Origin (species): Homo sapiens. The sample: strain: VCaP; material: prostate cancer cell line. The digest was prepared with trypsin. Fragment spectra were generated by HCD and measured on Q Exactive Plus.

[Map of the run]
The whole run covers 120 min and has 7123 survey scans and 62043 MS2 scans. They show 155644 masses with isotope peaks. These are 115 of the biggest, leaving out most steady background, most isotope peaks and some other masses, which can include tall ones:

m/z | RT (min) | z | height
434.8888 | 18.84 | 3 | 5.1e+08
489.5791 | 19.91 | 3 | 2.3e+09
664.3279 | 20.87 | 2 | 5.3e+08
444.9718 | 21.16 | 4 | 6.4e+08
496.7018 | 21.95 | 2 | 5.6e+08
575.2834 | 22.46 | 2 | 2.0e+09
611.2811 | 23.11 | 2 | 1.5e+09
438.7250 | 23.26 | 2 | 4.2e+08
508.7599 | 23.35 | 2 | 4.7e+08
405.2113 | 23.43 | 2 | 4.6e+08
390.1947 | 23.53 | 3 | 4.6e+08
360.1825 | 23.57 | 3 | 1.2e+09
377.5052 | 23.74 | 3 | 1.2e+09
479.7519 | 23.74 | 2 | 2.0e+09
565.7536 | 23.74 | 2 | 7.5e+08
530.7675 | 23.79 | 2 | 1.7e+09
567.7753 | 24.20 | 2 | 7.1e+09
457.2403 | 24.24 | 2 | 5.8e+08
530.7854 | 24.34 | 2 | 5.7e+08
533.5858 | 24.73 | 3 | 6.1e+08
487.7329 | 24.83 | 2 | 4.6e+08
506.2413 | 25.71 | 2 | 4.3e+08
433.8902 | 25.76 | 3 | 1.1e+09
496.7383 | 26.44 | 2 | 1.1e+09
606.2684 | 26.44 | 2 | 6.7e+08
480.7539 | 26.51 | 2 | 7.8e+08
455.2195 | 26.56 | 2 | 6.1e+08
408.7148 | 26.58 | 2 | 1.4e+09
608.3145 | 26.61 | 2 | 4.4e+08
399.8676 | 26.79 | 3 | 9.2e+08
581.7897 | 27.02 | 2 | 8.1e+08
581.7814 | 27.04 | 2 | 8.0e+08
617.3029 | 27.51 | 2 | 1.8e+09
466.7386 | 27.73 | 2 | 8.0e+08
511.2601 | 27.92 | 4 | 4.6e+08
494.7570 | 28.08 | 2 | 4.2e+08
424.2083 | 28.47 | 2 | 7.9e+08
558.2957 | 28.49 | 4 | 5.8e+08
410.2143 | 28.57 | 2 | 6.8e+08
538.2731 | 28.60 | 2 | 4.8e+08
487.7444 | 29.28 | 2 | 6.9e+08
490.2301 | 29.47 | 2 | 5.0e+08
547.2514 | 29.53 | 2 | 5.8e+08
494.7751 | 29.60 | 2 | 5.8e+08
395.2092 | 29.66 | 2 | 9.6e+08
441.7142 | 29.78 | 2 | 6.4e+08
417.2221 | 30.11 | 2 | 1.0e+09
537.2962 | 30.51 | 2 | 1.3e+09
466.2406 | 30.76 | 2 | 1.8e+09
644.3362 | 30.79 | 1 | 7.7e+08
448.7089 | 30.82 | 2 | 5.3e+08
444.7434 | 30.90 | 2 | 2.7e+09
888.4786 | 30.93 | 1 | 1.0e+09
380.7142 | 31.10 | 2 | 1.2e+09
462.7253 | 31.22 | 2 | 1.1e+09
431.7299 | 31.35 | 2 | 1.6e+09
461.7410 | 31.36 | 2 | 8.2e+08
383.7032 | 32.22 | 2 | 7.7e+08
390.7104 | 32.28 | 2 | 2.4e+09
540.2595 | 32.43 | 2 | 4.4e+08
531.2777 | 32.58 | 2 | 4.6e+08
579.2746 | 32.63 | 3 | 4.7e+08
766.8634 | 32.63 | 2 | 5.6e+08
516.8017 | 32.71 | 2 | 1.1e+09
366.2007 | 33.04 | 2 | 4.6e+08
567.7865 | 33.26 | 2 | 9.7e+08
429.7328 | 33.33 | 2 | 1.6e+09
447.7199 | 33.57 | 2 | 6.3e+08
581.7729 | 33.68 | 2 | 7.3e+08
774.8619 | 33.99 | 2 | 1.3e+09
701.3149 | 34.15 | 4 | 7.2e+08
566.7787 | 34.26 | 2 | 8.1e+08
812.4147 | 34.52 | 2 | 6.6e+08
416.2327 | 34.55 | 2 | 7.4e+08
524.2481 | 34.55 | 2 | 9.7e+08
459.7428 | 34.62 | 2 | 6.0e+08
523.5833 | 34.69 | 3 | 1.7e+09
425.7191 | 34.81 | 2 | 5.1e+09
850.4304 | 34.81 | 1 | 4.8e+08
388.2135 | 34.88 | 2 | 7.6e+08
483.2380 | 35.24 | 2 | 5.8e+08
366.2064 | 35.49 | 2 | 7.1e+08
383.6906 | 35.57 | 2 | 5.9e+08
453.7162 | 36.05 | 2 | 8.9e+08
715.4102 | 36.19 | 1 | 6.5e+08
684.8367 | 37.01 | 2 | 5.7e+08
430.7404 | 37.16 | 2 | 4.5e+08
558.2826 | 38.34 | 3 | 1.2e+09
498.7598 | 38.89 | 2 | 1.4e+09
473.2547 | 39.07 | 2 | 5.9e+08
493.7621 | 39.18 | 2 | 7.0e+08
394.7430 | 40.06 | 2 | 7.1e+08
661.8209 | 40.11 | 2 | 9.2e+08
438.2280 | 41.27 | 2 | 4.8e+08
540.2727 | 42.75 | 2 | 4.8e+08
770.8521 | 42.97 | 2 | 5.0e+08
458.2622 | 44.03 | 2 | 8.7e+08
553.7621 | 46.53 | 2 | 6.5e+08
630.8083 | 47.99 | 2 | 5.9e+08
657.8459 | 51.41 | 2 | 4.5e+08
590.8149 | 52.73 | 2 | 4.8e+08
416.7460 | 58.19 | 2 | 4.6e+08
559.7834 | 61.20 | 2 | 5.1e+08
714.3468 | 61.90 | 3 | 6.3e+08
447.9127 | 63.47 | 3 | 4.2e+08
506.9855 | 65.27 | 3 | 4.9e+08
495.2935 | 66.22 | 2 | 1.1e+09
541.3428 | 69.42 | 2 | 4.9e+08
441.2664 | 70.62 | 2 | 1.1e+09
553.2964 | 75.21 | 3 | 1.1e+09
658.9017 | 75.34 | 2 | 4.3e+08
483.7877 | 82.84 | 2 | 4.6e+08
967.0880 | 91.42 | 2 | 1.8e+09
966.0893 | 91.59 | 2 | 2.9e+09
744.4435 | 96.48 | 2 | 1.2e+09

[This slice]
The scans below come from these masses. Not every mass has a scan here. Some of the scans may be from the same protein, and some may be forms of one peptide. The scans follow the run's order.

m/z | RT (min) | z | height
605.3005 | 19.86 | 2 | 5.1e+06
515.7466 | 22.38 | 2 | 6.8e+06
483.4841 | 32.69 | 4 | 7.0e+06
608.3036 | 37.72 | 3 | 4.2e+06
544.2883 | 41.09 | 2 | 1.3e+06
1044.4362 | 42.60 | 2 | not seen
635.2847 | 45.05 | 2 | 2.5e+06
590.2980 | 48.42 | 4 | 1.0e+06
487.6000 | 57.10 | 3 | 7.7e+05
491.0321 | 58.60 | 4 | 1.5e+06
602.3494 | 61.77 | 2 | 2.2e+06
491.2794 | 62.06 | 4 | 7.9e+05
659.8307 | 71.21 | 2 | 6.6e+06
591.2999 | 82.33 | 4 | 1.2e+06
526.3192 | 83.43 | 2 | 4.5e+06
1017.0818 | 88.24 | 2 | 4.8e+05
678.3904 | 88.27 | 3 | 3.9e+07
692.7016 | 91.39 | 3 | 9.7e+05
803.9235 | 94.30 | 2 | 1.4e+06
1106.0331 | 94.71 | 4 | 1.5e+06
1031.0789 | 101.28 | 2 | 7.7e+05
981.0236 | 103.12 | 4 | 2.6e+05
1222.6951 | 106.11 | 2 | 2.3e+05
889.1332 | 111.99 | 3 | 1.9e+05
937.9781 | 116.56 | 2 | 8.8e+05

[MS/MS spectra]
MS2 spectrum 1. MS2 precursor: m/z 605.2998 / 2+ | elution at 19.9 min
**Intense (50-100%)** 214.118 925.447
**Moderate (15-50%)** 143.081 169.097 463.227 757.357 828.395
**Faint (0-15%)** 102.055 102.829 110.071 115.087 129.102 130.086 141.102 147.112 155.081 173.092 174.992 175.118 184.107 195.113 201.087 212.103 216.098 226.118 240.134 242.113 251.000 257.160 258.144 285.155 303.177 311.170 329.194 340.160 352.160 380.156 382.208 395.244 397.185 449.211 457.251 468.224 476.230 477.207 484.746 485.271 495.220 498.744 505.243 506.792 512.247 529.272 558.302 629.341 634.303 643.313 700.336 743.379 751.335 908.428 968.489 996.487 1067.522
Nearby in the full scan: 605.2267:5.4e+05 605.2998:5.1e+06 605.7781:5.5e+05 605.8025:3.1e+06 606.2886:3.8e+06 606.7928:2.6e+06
Rank 1: AAAAPAGGNPEQR
How sure: very high
From: Male-specific lethal 1 homolog (MSL1, Q68DK7)
Assigned peaks: {"y1 +R": 175.12, "y2 +Q": 303.18, "y4 +PE": 529.27, "y5 +N": 643.31, "y6 +G": 700.34, "y7 +G": 757.36, "y8 +A": 828.40, "y9 +P": 925.45, "y9 2+": 463.23, "y10 +A": 996.49, "y10 2+": 498.74, "y11 +A": 1067.52, "b2 +AA": 143.08, "b3 +A": 214.12, "b4 +A": 285.16, "b5 +P": 382.21, "y4-NH3": 512.25, "y9-NH3": 908.43, "a2": 115.09, "a4": 257.16, "int AP-CO": 141.10, "int AP": 169.10, "int NP-CO": 184.11, "int NP": 212.10, "int PAG": 226.12, "int AAP": 240.13, "int AAAP": 311.17, "int PAGGN": 397.19, "E immonium": 102.06}
Looks chimeric with: NEPQNATGAPGR, 2+, precursor 606.29. Ions: y3 329.19, y5 457.25, y6 558.30, y8 743.38, y10 968.49

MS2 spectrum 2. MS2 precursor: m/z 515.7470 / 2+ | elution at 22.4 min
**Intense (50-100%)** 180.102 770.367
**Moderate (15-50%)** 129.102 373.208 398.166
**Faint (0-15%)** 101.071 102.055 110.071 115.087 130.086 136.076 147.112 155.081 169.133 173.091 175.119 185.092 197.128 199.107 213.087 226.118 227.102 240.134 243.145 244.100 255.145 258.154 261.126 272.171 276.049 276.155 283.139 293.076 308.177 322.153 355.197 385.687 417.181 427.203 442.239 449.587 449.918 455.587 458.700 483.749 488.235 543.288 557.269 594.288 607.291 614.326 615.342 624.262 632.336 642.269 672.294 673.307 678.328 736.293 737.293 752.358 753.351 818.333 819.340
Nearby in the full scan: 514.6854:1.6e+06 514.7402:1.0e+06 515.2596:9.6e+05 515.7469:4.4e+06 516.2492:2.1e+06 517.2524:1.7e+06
Rank 1: LM[+15.9949]PGQDPEK
How sure: very high
From: Peptidyl-prolyl cis-trans isomerase FKBP10 (FKBP10, Q96AY3)
Assigned peaks: {"y1 +K": 147.11, "y2 +E": 276.16, "y3 +P": 373.21, "y4 +D": 488.24, "y7 +PGQ": 770.37, "y7 2+": 385.69, "b2 +LM[+15.9949]": 261.13, "y1-H2O": 129.10, "y1-NH3": 130.09, "y3-H2O": 355.20, "y7-H2O": 752.36, "b2-CH4SO": 197.13, "b6-CH4SO": 594.29, "prec-CH4SO 2+": 483.75, "int PGQ": 283.14, "int PGQD": 398.17, "int PGQDPE": 624.26, "Q immonium": 101.07, "E immonium": 102.06}

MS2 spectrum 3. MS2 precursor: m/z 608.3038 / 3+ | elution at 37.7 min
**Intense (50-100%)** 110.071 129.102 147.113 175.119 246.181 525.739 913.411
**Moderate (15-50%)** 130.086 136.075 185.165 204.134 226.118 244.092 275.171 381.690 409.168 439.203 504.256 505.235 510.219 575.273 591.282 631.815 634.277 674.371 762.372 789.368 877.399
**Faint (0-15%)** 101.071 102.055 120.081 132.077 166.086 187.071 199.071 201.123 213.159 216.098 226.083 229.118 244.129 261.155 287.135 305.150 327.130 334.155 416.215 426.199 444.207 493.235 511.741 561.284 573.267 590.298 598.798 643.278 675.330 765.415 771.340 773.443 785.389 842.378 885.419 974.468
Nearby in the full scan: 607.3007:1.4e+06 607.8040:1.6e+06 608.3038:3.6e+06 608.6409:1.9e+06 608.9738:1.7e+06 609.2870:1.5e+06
Rank 1: RNEQN[+0.9840]GAAAHVIAEDVK
How sure: moderate
Alternative assignments: RN[+0.9840]EQNGAAAHVIAEDVK - very low
The fragments leave the site open.
From: DNA-directed RNA polymerase II subunit RPB1 (POLR2A, P24928)
Assigned peaks (best match): {"y1 +K": 147.11, "y2 +V": 246.18, "y5 +AED": 561.28, "y6 +I": 674.37, "y7 +V": 773.44, "b5": 643.28, "b7 +GA": 771.34, "b8 +A": 842.38, "b9 +A": 913.41, "b10 2+ +H": 525.74, "b11 2+ +V": 575.27, "b12 2+ +I": 631.82, "b15 2+ +AED": 789.37, "y1-H2O": 129.10, "y1-NH3": 130.09, "a9": 885.42, "int N[+0.9840]GA": 244.09, "Q immonium": 101.07, "E immonium": 102.06, "H immonium": 110.07}

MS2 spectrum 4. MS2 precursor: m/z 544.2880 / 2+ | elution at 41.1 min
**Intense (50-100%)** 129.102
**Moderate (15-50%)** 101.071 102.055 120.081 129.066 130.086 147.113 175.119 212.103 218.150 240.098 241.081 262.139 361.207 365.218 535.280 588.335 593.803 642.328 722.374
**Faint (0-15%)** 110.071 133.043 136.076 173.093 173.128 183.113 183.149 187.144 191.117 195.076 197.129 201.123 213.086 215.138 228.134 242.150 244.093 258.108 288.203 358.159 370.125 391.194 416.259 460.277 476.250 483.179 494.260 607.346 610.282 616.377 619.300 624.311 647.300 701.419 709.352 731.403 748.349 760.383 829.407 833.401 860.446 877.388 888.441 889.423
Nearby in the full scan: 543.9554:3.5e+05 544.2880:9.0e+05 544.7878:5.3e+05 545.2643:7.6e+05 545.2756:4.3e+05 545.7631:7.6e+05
Rank 1: QEELGAVVDK
How sure: very high
From: Huntingtin-interacting protein 1-related protein (HIP1R, O75146)
Assigned peaks: {"y1 +K": 147.11, "y2 +D": 262.14, "y3 +V": 361.21, "y4 +V": 460.28, "y6 +GA": 588.34, "y7 +L": 701.42, "b2 +QE": 258.11, "y1-H2O": 129.10, "y1-NH3": 130.09, "b2-H2O": 240.10, "b2-NH3": 241.08, "b3-NH3": 370.13, "b6-H2O": 610.28, "b7-H2O": 709.35, "a1": 101.07, "prec-H2O 2+": 535.28, "int GAV": 228.13, "int LGA": 242.15, "E immonium": 102.06}
Looks chimeric with: DNEDSILQR, 2+, precursor 545.26. Ions: y1 175.12, y3 416.26, y5 616.38, y6 731.40, y7 860.45

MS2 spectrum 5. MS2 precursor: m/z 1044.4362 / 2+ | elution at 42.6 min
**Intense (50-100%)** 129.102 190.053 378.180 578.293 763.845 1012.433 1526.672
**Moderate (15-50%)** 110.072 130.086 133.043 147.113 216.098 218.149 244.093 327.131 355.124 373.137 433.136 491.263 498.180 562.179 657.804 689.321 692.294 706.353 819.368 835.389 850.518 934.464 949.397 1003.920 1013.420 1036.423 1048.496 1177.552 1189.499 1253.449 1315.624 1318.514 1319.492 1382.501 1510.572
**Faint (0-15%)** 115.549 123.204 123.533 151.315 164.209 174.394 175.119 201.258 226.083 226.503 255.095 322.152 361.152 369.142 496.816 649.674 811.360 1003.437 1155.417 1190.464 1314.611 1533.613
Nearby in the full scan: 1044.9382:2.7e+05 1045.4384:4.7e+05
Rank 1: [+42.0106]-M[+15.9949]ENEPDHENVEQSLC[+57.0215]AK
How sure: very high
From: Vacuolar protein sorting-associated protein 8 homolog (VPS8, Q8N3P4)
Assigned peaks: {"y1 +K": 147.11, "y2 +A": 218.15, "y3 +C[+57.0215]": 378.18, "y4 +L": 491.26, "y5 +S": 578.29, "y6 +Q": 706.35, "y7 +E": 835.39, "y8 +V": 934.46, "y9 +N": 1048.50, "y10 +E": 1177.55, "y11 +H": 1314.61, "y11 2+": 657.80, "y13 +PD": 1526.67, "y13 2+": 763.85, "b1 +[+42.0106]-M[+15.9949]": 190.05, "b3 +EN": 433.14, "b4 +E": 562.18, "b11": 1382.50, "b12 +Q": 1510.57, "y1-H2O": 129.10, "y1-NH3": 130.09, "y3-NH3": 361.15, "y6-NH3": 689.32, "y14-H2O 2+": 819.37, "b2-CH4SO": 255.10, "b4-CH4SO": 498.18, "b11-CH4SO": 1318.51, "prec-CH4SO 2+": 1012.43, "int QS": 216.10, "int EN-H2O": 226.08, "int EN": 244.09, "int PDHENV": 692.29, "H immonium": 110.07, "C(cam) immonium": 133.04, "y11 13C": 1315.62}

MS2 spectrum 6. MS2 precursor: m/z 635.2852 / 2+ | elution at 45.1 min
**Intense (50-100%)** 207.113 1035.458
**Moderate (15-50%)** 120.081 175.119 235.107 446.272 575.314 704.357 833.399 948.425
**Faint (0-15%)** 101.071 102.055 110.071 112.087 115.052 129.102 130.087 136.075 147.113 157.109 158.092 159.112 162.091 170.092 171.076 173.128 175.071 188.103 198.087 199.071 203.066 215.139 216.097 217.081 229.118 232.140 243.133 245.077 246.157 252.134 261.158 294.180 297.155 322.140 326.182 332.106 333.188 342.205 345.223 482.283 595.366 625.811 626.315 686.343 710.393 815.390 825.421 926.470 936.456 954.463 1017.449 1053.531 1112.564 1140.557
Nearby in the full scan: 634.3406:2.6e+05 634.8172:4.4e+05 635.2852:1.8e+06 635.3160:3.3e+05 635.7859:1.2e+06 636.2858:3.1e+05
Rank 1: SFSDEEELTGR
How sure: very high
From: SH3 domain and tetratricopeptide repeat-containing protein 1 (SH3TC1, Q8TE82)
Assigned peaks: {"y1 +R": 175.12, "y2 +G": 232.14, "y3 +T": 333.19, "y4 +L": 446.27, "y5 +E": 575.31, "y6 +E": 704.36, "y7 +E": 833.40, "y8 +D": 948.43, "y9 +S": 1035.46, "b2 +SF": 235.11, "b3 +S": 322.14, "y1-H2O": 157.11, "y1-NH3": 158.09, "y6-H2O": 686.34, "y7-H2O": 815.39, "y9-H2O": 1017.45, "a2": 207.11, "int SD-CO": 175.07, "int SD": 203.07, "int LT": 215.14, "int DE-CO": 217.08, "int EL": 243.13, "int DE": 245.08, "int SDE": 332.11, "E immonium": 102.06, "R-NH3 immonium": 112.09, "F immonium": 120.08}

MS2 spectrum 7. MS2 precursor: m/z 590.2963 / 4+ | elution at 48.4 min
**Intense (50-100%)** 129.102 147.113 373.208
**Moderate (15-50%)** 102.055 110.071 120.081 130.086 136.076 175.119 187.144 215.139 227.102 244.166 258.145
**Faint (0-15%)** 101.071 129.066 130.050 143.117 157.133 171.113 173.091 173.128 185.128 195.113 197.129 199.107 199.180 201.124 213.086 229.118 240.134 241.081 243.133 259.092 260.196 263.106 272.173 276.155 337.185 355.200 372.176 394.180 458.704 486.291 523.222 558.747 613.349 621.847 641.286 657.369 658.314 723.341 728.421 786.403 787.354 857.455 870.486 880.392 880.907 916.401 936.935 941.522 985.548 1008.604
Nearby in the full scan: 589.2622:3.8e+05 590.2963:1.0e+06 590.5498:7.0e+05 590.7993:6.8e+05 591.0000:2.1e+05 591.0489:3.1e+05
Rank 1: VTFQ[-17.0265]GVGDEEDEDEIIVPKKK
How sure: very low
Alternative assignments: TAEDDETPVDLNKHLYQIEK - very low
The evidence is split between these peptides.
From: CD2 antigen cytoplasmic tail-binding protein 2 (CD2BP2, O95400), if the peptide is right
Assigned peaks (best match): {"y1 +K": 147.11, "y11 2+": 657.37, "y13 2+ +EE": 786.40, "b2 +VT": 201.12, "b8": 787.35, "b9 +E": 916.40, "y1-H2O": 129.10, "y1-NH3": 130.09, "a2": 173.13, "E immonium": 102.06, "F immonium": 120.08}

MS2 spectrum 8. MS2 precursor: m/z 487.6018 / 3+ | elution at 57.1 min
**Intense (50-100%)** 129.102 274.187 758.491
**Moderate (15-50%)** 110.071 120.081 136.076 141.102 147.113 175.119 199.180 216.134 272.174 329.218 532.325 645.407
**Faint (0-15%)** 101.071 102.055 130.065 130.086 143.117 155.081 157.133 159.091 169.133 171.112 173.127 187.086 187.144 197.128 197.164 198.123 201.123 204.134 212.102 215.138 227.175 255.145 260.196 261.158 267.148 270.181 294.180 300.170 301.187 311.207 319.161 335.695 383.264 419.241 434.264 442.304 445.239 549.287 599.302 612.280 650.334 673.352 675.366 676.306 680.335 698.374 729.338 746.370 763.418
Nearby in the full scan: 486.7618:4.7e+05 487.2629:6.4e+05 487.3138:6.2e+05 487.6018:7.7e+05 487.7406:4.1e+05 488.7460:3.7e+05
Rank 1: KHWFVLTDSSLK
How sure: very high
From: TRIO and F-actin-binding protein (TRIOBP, Q9H2D6)
Assigned peaks: {"y1 +K": 147.11, "y2 +L": 260.20, "y4 +SS": 434.26, "y5 +D": 549.29, "y6 +T": 650.33, "y7 +L": 763.42, "b4": 599.30, "b5 +V": 698.37, "y1-H2O": 129.10, "y1-NH3": 130.09, "y3-H2O": 329.22, "H immonium": 110.07, "F immonium": 120.08, "W immonium": 159.09}
Looks chimeric with: SKLILFPR, 2+, precursor 487.31. Ions: y1 175.12, b2 216.13, y3 419.24, b4 442.30, y4 532.33, y5 645.41, y6 758.49

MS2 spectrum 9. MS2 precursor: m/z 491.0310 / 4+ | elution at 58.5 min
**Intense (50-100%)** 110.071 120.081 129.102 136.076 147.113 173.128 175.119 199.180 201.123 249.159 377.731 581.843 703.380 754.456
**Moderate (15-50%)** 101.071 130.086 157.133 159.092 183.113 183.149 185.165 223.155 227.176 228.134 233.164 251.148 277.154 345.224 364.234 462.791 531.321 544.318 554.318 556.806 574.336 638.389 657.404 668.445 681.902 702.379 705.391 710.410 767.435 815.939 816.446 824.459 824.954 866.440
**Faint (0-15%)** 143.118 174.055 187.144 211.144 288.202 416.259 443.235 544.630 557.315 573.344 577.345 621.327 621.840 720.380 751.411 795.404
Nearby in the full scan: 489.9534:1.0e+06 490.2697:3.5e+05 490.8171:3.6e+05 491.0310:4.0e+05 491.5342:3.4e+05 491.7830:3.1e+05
Rank 1: LSLNNGSITHLVIRPNGR
How sure: very high
From: Serine/threonine-protein phosphatase PGAM5, mitochondrial (PGAM5, Q96HS1)
Assigned peaks: {"y1 +R": 175.12, "y4 +PNG": 443.24, "y8 2+": 462.79, "y9 2+ +H": 531.32, "y10 2+ +T": 581.84, "y11 2+ +I": 638.39, "y13 2+ +GS": 710.41, "y14 2+ +N": 767.44, "y15 2+ +N": 824.46, "b2 +LS": 201.12, "b13 2+": 681.90, "y15-NH3 2+": 815.94, "b2-H2O": 183.11, "a2": 173.13, "H immonium": 110.07, "y15-NH3 2+ 13C": 816.45, "y15 2+ 13C": 824.95}

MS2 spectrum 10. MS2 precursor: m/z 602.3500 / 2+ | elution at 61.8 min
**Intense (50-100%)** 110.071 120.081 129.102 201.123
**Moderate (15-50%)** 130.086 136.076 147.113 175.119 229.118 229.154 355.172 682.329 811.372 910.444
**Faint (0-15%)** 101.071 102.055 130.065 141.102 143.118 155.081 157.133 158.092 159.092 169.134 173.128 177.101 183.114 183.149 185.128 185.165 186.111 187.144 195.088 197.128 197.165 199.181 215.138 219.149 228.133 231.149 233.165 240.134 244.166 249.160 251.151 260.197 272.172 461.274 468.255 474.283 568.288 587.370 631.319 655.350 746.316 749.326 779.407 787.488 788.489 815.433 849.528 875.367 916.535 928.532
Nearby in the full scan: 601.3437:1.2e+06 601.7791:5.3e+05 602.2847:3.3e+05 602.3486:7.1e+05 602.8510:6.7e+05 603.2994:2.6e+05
Rank 1: KFLALYLHGAA
How sure: very high
From: Large ribosomal subunit protein mL37 (MRPL37, Q9BZE1)
Assigned peaks: {"y4": 355.17, "y5 +L": 468.26, "y6 +Y": 631.32, "y8 +AL": 815.43, "y9 +L": 928.53, "b7": 849.53, "int LALY": 461.27, "H immonium": 110.07, "F immonium": 120.08, "Y immonium": 136.08}

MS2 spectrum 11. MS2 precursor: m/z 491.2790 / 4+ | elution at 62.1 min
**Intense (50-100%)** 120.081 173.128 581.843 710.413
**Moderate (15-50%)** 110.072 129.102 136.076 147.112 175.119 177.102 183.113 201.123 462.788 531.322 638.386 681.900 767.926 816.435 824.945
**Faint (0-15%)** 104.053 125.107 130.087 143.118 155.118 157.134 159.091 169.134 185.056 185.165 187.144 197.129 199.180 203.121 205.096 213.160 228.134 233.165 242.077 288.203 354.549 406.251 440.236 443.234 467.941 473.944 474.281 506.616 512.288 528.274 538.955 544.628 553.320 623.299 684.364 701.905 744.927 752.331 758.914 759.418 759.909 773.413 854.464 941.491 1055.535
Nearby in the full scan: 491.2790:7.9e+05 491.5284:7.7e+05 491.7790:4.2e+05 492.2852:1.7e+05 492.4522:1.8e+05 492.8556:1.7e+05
Against scan 9, this peptide measures about 0.99 Da heavier. Recurring here: that scan's b2, y1, y4, y8 2+, y9 2+, y10 2+, y11 2+ and y13 2+. Shifted by that mass, divided by the ion's charge: scan 9's y14 2+ to 767.93, y15 2+ to 824.95.
Rank 1: LSLNN[+0.9840]GSITHLVIRPNGR
How sure: very high
From: Serine/threonine-protein phosphatase PGAM5, mitochondrial (PGAM5, Q96HS1)
Assigned peaks: {"y1 +R": 175.12, "y4 +PNG": 443.23, "y7 2+ +VIR": 406.25, "y8 2+ +L": 462.79, "y9 2+ +H": 531.32, "y9 3+": 354.55, "y10 2+ +T": 581.84, "y11 2+ +I": 638.39, "y12 2+ +S": 681.90, "y13 2+ +G": 710.41, "y13 3+": 473.94, "y14 2+ +N[+0.9840]": 767.93, "y14 3+": 512.29, "y15 2+ +N": 824.95, "b2 +LS": 201.12, "y13-NH3 2+": 701.91, "y14-H2O 2+": 758.91, "y14-NH3 2+": 759.42, "y15-NH3 2+": 816.44, "b2-H2O": 183.11, "a2": 173.13, "int LV-CO": 185.17, "int LV": 213.16, "int LN": 228.13, "H immonium": 110.07, "y13 3+ 13C": 474.28}

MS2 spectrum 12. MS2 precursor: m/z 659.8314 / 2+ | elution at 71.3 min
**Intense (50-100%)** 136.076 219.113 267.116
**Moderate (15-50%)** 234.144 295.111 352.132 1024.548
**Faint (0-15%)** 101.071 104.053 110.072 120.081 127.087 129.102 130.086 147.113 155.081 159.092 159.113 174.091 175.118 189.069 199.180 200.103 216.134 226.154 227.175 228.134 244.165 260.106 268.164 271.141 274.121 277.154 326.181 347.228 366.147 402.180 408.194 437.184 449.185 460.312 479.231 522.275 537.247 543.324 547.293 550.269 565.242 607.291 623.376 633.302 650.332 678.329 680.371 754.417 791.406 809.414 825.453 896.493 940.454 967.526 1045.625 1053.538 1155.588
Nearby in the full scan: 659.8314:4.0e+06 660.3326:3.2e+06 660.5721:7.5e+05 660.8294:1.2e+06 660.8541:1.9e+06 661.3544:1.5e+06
Rank 1: YMGAAAMYLISK
How sure: very high
From: Prostaglandin E synthase 2 (PTGES2, Q9H7Z7)
Assigned peaks: {"y1 +K": 147.11, "y2 +S": 234.14, "y3 +I": 347.23, "y4 +L": 460.31, "y5 +Y": 623.38, "y6 +M": 754.42, "y7 +A": 825.45, "y8 +A": 896.49, "y9 +A": 967.53, "y10 +G": 1024.55, "y11 +M": 1155.59, "b2 +YM": 295.11, "b3 +G": 352.13, "b6 +AAA": 565.24, "y1-H2O": 129.10, "y1-NH3": 130.09, "y2-H2O": 216.13, "a2": 267.12, "a6": 537.25, "int MG": 189.07, "int LI-CO": 199.18, "int GAA": 200.10, "int LI": 227.18, "int MGA": 260.11, "int GAAA": 271.14, "int AAM": 274.12, "int YL": 277.15, "int AMY": 366.15, "int MYL": 408.19, "int AAMY": 437.18, "int AMYL": 479.23, "M immonium": 104.05, "Y immonium": 136.08}

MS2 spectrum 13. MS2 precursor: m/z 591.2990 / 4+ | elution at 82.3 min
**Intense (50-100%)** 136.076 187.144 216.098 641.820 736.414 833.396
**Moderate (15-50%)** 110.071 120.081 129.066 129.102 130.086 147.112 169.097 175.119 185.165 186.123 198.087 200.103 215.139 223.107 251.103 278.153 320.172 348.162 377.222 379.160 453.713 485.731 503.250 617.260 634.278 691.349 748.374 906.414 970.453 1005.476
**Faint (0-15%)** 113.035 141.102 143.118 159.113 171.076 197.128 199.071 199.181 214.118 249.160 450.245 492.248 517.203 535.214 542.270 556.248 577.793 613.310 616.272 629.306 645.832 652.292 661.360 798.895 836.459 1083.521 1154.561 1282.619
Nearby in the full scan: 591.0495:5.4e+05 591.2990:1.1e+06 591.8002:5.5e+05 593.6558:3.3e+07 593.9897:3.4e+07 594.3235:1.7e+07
Rank 1: no reliable match

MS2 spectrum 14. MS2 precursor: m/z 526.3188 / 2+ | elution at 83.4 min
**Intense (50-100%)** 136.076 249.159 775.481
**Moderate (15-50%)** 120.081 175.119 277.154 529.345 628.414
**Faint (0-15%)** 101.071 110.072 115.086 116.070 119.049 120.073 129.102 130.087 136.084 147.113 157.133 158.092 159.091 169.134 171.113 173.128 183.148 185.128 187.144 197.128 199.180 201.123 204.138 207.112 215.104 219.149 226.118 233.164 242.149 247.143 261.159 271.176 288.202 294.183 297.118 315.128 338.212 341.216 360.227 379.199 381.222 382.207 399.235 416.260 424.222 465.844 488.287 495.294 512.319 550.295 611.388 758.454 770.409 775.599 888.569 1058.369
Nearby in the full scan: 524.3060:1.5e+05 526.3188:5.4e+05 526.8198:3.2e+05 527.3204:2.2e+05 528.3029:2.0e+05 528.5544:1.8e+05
Rank 1: YLFVLQLR
How sure: very high
From: Band 4.1-like protein 4B (EPB41L4B, Q9H329)
Assigned peaks: {"y1 +R": 175.12, "y2 +L": 288.20, "y3 +Q": 416.26, "y4 +L": 529.35, "y5 +V": 628.41, "y6 +F": 775.48, "y7 +L": 888.57, "b2 +YL": 277.15, "b3 +F": 424.22, "y1-NH3": 158.09, "y2-NH3": 271.18, "y3-NH3": 399.24, "y4-NH3": 512.32, "y5-NH3": 611.39, "y6-NH3": 758.45, "a2": 249.16, "int FV-CO": 219.15, "int LF-CO": 233.16, "int LQ": 242.15, "int FV": 247.14, "int LF": 261.16, "int VLQ": 341.22, "int LFV": 360.23, "int FVLQ": 488.29, "Q immonium": 101.07, "F immonium": 120.08, "Y immonium": 136.08}

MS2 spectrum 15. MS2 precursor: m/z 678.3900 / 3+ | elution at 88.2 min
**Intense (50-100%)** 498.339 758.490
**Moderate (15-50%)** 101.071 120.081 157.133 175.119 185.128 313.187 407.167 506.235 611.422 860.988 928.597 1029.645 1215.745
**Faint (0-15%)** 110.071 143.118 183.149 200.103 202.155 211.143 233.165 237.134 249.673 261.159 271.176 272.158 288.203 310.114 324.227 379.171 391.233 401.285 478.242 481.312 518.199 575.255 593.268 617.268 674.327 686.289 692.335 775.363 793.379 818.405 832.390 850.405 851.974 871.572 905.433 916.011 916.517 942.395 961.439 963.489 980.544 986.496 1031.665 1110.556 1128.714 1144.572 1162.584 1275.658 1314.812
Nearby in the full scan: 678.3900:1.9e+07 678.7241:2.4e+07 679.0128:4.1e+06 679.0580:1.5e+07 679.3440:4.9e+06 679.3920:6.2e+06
Rank 1: IAQPGDHVSVTGIFLPILR
How sure: very high
From: DNA replication licensing factor MCM7 (MCM7, P33993)
Assigned peaks: {"y1 +R": 175.12, "y2 +L": 288.20, "y3 +I": 401.29, "y4 +P": 498.34, "y4 2+": 249.67, "y5 +L": 611.42, "y6 +F": 758.49, "y7 +I": 871.57, "y8 +G": 928.60, "y9 +T": 1029.65, "y10 +V": 1128.71, "y11 +S": 1215.75, "y12 +V": 1314.81, "y16 2+": 860.99, "b2 +IA": 185.13, "b3 +Q": 313.19, "b12": 1162.58, "b13 +I": 1275.66, "y2-NH3": 271.18, "y4-NH3": 481.31, "y17-H2O 2+": 916.01, "b10-H2O": 986.50, "b12-H2O": 1144.57, "a2": 157.13, "int LP-CO": 183.15, "int AQ": 200.10, "int LP": 211.14, "int IF-CO": 233.17, "int HV": 237.13, "int IF": 261.16, "int TGI": 272.16, "int GDH": 310.11, "int LPI": 324.23, "int PGDH": 407.17, "int PGDHV": 506.24, "int PGDHVS": 593.27, "Q immonium": 101.07, "H immonium": 110.07, "F immonium": 120.08, "y17-H2O 2+ 13C": 916.52}

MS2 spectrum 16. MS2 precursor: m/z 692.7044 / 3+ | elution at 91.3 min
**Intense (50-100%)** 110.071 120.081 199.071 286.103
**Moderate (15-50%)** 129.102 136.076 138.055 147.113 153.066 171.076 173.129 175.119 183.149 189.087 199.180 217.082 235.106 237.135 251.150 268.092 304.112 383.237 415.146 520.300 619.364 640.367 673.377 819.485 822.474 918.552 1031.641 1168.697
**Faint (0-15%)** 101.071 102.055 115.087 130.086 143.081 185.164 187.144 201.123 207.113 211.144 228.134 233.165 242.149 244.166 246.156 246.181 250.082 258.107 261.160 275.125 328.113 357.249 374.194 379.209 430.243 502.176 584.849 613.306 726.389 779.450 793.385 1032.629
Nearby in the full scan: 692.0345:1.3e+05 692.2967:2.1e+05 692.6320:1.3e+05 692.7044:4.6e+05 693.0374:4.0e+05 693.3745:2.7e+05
Rank 1: [+27.9949]-STSESFIQHIVSLVHHVK
How sure: high
From: Bcl-2-associated transcription factor 1 (BCLAF1, Q9NYF8)
Assigned peaks: {"y1 +K": 147.11, "y2 +V": 246.18, "y3 +H": 383.24, "y4 +H": 520.30, "y5 +V": 619.36, "y7 +SL": 819.49, "y8 +V": 918.55, "y9 +I": 1031.64, "y10 +H": 1168.70, "y10 2+": 584.85, "y14 2+": 822.47, "b2 +[+27.9949]-ST": 217.08, "b3 +S": 304.11, "y1-H2O": 129.10, "y1-NH3": 130.09, "y11-NH3 2+": 640.37, "b2-H2O": 199.07, "b3-H2O": 286.10, "b4-H2O": 415.15, "b5-H2O": 502.18, "a2": 189.09, "int SL-CO": 173.13, "int SL": 201.12, "int SF-CO": 207.11, "int FI-CO": 233.17, "int SF": 235.11, "int VH": 237.14, "int IQ": 242.15, "int HI": 251.15, "int FI": 261.16, "int HH": 275.13, "int VHH": 374.19, "int IQH": 379.21, "Q immonium": 101.07, "E immonium": 102.06, "H immonium": 110.07, "F immonium": 120.08}

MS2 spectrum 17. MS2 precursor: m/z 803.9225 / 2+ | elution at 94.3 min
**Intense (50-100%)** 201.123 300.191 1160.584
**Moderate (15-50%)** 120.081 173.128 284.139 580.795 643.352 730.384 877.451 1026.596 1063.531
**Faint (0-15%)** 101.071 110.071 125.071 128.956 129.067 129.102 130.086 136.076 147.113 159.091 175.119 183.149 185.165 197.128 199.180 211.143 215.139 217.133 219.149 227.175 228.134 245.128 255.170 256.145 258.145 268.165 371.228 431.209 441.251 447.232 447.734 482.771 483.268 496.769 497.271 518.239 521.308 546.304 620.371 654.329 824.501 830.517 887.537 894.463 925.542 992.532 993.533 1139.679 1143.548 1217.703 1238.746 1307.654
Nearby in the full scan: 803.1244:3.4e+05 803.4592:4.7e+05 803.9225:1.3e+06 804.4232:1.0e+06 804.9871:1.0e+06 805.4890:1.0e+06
Rank 1: SLVFPWFSPGGSGLR
How sure: very high
From: Twinkle mtDNA helicase (TWNK, Q96RR1)
Assigned peaks: {"y1 +R": 175.12, "y6": 546.30, "y7 +P": 643.35, "y10 +WFS": 1063.53, "y11 +P": 1160.58, "y11 2+": 580.80, "y12 +F": 1307.65, "y12 2+": 654.33, "b2 +SL": 201.12, "b3 +V": 300.19, "b7": 877.45, "y11-NH3": 1143.55, "a2": 173.13, "int FP-CO": 217.13, "int FP": 245.13, "int PW-CO": 256.15, "int SGL": 258.15, "int PW": 284.14, "int FPW": 431.21, "int PWFS": 518.24, "F immonium": 120.08, "W immonium": 159.09}

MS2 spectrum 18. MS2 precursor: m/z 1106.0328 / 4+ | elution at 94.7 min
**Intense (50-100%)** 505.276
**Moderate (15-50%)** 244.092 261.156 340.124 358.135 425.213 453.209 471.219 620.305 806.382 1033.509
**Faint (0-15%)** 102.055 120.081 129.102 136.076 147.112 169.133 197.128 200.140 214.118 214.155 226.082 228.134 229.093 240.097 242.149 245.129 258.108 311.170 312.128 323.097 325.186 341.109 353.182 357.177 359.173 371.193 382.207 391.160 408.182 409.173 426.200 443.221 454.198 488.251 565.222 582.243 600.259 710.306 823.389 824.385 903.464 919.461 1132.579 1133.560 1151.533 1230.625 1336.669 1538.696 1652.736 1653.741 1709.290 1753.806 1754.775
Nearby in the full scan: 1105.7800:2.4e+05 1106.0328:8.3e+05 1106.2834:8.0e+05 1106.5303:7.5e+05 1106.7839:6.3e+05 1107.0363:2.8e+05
Rank 1: ENNIEQIYPVNAISFHNIHNTFATGGSDGFVNIWDPFNK isolated at M+1
How sure: low
Alternative assignments: ENNIEQIYPVN[+0.9840]AISFHNIHNTFATGGSDGFVNIWDPFNK - very low; ENNIEQIYPVNAISFHNIHN[+0.9840]TFATGGSDGFVNIWDPFNK - very low; ENNIEQIYPVNAISFHN[+0.9840]IHNTFATGGSDGFVNIWDPFNK - very low
From: Mitotic checkpoint protein BUB3 (BUB3, O43684)
Assigned peaks (best match): {"y1 +K": 147.11, "y2 +N": 261.16, "y4 +PF": 505.28, "y5 +D": 620.31, "y6 +W": 806.38, "y7 +I": 919.46, "y8 +N": 1033.51, "y9 +V": 1132.58, "y11 +GF": 1336.67, "y16": 1753.81, "b2 +EN": 244.09, "b3 +N": 358.14, "b4 +I": 471.22, "b5 +E": 600.26, "y1-H2O": 129.10, "y4-NH3": 488.25, "b2-H2O": 226.08, "b3-H2O": 340.12, "b3-NH3": 341.11, "b4-H2O": 453.21, "b6-H2O": 710.31, "b7-H2O": 823.39, "b7-NH3": 824.39, "a1": 102.06, "a4": 443.22, "int PV-CO": 169.13, "int PV": 197.13, "int NI-CO": 200.14, "int VN": 214.12, "int QI-CO": 214.16, "int NI": 228.13, "int NN": 229.09, "int EQ-H2O": 240.10, "int QI": 242.15, "int PF": 245.13, "int EQ": 258.11, "int PVN": 311.17, "int IEQ-H2O": 353.18, "int NIE": 357.18, "int PFN": 359.17, "int IEQ": 371.19, "int PVNA": 382.21, "F immonium": 120.08, "Y immonium": 136.08}

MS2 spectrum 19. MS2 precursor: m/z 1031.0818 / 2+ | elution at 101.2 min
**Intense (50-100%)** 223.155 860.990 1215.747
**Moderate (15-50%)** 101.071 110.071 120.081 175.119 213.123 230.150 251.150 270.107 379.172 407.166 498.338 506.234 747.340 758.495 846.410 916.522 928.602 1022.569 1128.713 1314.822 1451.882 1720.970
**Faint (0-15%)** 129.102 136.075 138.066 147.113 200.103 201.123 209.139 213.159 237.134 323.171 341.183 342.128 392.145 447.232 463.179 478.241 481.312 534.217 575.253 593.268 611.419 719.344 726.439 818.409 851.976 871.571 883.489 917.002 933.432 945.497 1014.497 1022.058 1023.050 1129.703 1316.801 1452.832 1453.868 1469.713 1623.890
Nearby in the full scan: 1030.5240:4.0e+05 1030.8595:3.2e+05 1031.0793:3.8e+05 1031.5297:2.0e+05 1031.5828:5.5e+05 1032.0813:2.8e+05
Compared with scan 15, this peptide measures about 28.00 Da heavier. Shared peaks include scan 15's y5, y6, y7, y8, y10, y11, y12 and y16 2+. Moved by the same mass: scan 15's b2 to 213.12, b3 to 341.18.
Rank 1: [+27.9949]-IAQPGDHVSVTGIFLPILR
How sure: high
From: DNA replication licensing factor MCM7 (MCM7, P33993)
Assigned peaks: {"y1 +R": 175.12, "y4 +PIL": 498.34, "y5 +L": 611.42, "y6 +F": 758.50, "y7 +I": 871.57, "y8 +G": 928.60, "y10 +VT": 1128.71, "y11 +S": 1215.75, "y12 +V": 1314.82, "y13 +H": 1451.88, "y13 2+": 726.44, "y16 +PGD": 1720.97, "y16 2+": 860.99, "b2 +[+27.9949]-IA": 213.12, "b3 +Q": 341.18, "b7": 747.34, "b8 +V": 846.41, "b9 +S": 933.43, "y4-NH3": 481.31, "y16-H2O 2+": 851.98, "b3-H2O": 323.17, "b10-H2O": 1014.50, "a7": 719.34, "a8": 818.41, "prec-H2O 2+": 1022.06, "prec-NH3 2+": 1022.57, "int AQ": 200.10, "int VT": 201.12, "int HV-CO": 209.14, "int HV": 237.13, "int PGD": 270.11, "int PGDH": 407.17, "int PGDHV": 506.23, "int PGDHVS": 593.27, "Q immonium": 101.07, "H immonium": 110.07, "F immonium": 120.08}

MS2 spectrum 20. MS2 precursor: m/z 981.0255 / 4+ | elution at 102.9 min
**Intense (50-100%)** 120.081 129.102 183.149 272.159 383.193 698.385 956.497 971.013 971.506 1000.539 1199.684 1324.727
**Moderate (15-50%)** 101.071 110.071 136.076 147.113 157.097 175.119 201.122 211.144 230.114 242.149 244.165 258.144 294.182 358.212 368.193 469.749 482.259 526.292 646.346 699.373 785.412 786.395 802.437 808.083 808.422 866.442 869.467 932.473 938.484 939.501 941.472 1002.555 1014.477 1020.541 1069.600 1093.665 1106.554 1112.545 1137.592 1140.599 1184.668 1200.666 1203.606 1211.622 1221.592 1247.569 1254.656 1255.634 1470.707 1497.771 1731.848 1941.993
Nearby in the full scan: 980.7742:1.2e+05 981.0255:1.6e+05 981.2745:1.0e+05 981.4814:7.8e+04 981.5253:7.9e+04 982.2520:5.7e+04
Rank 1: KGPTDSLGISIAGGVGSPLGDVPIFIAMMHPTGVAAQTQK isolated at M+2
How sure: high
From: Multiple PDZ domain protein (MPDZ, O75970)
Assigned peaks: {"y1 +K": 147.11, "y6": 646.35, "y8 +GV": 802.44, "y10 +PT": 1000.54, "y11 +H": 1137.59, "y14 +AMM": 1470.71, "y18 2+": 971.01, "y19 2+ +V": 1020.54, "y21 2+ +GD": 1106.55, "y23 2+ +PL": 1211.62, "y23 3+": 808.08, "b7": 699.37, "b9 +GI": 869.47, "b10 +S": 956.50, "b11 +I": 1069.60, "b12 +A": 1140.60, "b14 +GG": 1254.66, "b17 +VGS": 1497.77, "y1-H2O": 129.10, "y2-NH3": 258.14, "y3-H2O": 358.21, "y8-NH3": 785.41, "b10-H2O": 938.48, "b10-H2O 2+": 469.75, "b11-H2O 2+": 526.29, "int GV": 157.10, "int PL-CO": 183.15, "int SL": 201.12, "int PL": 211.14, "int QT": 230.11, "int IAG": 242.15, "int SIA": 272.16, "int PLGD": 383.19, "int PLGDV": 482.26, "Q immonium": 101.07, "H immonium": 110.07, "F immonium": 120.08, "y23 3+ 13C": 808.42}

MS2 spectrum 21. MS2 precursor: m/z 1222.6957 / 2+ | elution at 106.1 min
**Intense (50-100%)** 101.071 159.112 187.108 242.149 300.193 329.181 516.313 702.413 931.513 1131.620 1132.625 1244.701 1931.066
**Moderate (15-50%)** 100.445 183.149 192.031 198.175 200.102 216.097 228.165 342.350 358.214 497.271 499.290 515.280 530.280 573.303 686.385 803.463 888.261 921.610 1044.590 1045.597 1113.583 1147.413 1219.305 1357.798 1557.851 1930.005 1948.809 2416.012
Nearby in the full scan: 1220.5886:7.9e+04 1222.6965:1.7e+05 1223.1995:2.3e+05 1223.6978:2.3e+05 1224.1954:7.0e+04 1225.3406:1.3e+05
Rank 1: SVLQSPLFSQILSLQTSVQQLK
How sure: very high
From: Multiple PDZ domain protein (MPDZ, O75970)
Assigned peaks: {"y4": 516.31, "y6 +SV": 702.41, "y7 +T": 803.46, "y8 +Q": 931.51, "y9 +L": 1044.59, "y10 +S": 1131.62, "y11 +L": 1244.70, "y12 +I": 1357.80, "b2 +SV": 187.11, "b3 +L": 300.19, "b5 +QS": 515.28, "y4-NH3": 499.29, "b5-H2O": 497.27, "a2": 159.11, "int QS": 216.10, "int LQ": 242.15, "int LQS": 329.18, "int PLFSQ": 573.30, "int PLFSQI": 686.39, "Q immonium": 101.07, "y10 13C": 1132.63}

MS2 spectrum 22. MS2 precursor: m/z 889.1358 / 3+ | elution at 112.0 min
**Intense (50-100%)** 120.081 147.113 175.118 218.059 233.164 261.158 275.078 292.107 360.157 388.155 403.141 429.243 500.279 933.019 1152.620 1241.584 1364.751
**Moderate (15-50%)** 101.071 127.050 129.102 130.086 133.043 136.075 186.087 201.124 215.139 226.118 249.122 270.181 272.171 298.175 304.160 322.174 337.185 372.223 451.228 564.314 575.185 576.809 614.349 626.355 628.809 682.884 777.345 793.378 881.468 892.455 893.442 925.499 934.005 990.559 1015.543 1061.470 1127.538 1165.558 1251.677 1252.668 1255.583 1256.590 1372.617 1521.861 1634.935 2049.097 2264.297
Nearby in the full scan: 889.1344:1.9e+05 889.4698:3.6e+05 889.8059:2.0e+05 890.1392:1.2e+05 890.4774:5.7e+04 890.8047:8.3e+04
Rank 1: C[+57.0215]GGQGDLLSGSLGVLVHW[+31.9898]ALLAGPQK
How sure: high
From: ATP-dependent (S)-NAD(P)H-hydrate dehydratase (NAXD, Q8IW45)
Assigned peaks: {"y1 +K": 147.11, "y3 +PQ": 372.22, "y4 +G": 429.24, "y5 +A": 500.28, "y9": 1015.54, "y10 +H": 1152.62, "y10 2+": 576.81, "y11 +V": 1251.68, "y11 2+": 626.36, "y12 +L": 1364.75, "y12 2+": 682.88, "y18 2+": 933.02, "b2 +C[+57.0215]G": 218.06, "b3 +G": 275.08, "b4 +Q": 403.14, "b6 +GD": 575.19, "y1-H2O": 129.10, "y1-NH3": 130.09, "a1": 133.04, "int AGP": 226.12, "int LGV": 270.18, "Q immonium": 101.07}

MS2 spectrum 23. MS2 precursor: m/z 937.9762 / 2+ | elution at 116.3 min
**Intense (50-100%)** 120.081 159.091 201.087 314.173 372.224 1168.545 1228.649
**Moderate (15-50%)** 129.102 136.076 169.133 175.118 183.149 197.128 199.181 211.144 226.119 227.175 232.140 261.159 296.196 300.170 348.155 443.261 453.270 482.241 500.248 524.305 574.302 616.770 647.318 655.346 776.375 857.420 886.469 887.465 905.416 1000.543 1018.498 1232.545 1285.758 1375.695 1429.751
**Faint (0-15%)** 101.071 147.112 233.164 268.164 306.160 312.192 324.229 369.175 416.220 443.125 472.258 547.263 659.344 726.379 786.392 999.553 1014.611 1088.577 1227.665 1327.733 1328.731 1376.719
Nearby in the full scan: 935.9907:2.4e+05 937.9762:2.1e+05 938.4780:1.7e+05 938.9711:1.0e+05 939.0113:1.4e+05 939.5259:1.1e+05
Rank 1: EALWFPLLEAMMAPQK
How sure: high
From: Vacuolar protein sorting-associated protein 8 homolog (VPS8, Q8N3P4)
Assigned peaks: {"y1 +K": 147.11, "y3 +PQ": 372.22, "y4 +A": 443.26, "y5 +M": 574.30, "y7 +AM": 776.38, "y8 +E": 905.42, "y9 +L": 1018.50, "y11 +PL": 1228.65, "y12 +F": 1375.70, "b2 +EA": 201.09, "b3 +L": 314.17, "b4 +W": 500.25, "b5 +F": 647.32, "y1-H2O": 129.10, "b4-H2O": 482.24, "a4": 472.26, "int PLL": 324.23, "int PLLE": 453.27, "int PLLEA": 524.31, "int PLLEAM": 655.35, "Q immonium": 101.07, "F immonium": 120.08, "W immonium": 159.09}

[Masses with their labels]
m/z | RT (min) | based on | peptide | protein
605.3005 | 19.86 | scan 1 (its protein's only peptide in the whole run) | AAAAPAGGNPEQR | MSL1 (rests on one peptide)
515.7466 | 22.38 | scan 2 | LM[+15.9949]PGQDPEK | FKBP10
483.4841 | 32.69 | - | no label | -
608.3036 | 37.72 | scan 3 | RNEQN[+0.9840]GAAAHVIAEDVK (site uncertain) | POLR2A
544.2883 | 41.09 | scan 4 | QEELGAVVDK | HIP1R
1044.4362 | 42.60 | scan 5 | [+42.0106]-M[+15.9949]ENEPDHENVEQSLC[+57.0215]AK | VPS8
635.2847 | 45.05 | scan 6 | SFSDEEELTGR | SH3TC1
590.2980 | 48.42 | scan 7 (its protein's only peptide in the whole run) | VTFQ[-17.0265]GVGDEEDEDEIIVPKKK (only a guess) | CD2BP2, if the peptide is right (rests on one peptide)
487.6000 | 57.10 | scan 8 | KHWFVLTDSSLK | TRIOBP
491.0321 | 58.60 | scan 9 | LSLNNGSITHLVIRPNGR | PGAM5
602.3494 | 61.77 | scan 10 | KFLALYLHGAA | MRPL37
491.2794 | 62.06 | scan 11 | LSLNN[+0.9840]GSITHLVIRPNGR | PGAM5
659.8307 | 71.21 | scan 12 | YMGAAAMYLISK | PTGES2
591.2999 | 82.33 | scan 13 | no label | -
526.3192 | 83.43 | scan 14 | YLFVLQLR | EPB41L4B
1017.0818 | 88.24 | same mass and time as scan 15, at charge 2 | IAQPGDHVSVTGIFLPILR | MCM7
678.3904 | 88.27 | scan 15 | IAQPGDHVSVTGIFLPILR | MCM7
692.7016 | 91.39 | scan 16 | [+27.9949]-STSESFIQHIVSLVHHVK | BCLAF1
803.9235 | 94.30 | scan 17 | SLVFPWFSPGGSGLR | TWNK
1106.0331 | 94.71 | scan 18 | ENNIEQIYPVNAISFHNIHNTFATGGSDGFVNIWDPFNK isolated at M+1 (modification uncertain) | BUB3
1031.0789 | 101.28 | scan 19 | [+27.9949]-IAQPGDHVSVTGIFLPILR | MCM7
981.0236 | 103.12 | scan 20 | KGPTDSLGISIAGGVGSPLGDVPIFIAMMHPTGVAAQTQK isolated at M+2 | MPDZ
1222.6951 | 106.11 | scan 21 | SVLQSPLFSQILSLQTSVQQLK | MPDZ
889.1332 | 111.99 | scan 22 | C[+57.0215]GGQGDLLSGSLGVLVHW[+31.9898]ALLAGPQK | NAXD
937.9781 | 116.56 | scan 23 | EALWFPLLEAMMAPQK | VPS8

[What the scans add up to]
- Scans 5 and 23: 2 peptides of Vacuolar protein sorting-associated protein 8 homolog (VPS8, Q8N3P4). These scans cover residues 1-17 and 1140-1155 of its 1428 residues.
- Scans 20 and 21: 2 peptides of Multiple PDZ domain protein (MPDZ, O75970). These scans cover residues 38-59 and 1867-1906 of its 2070 residues.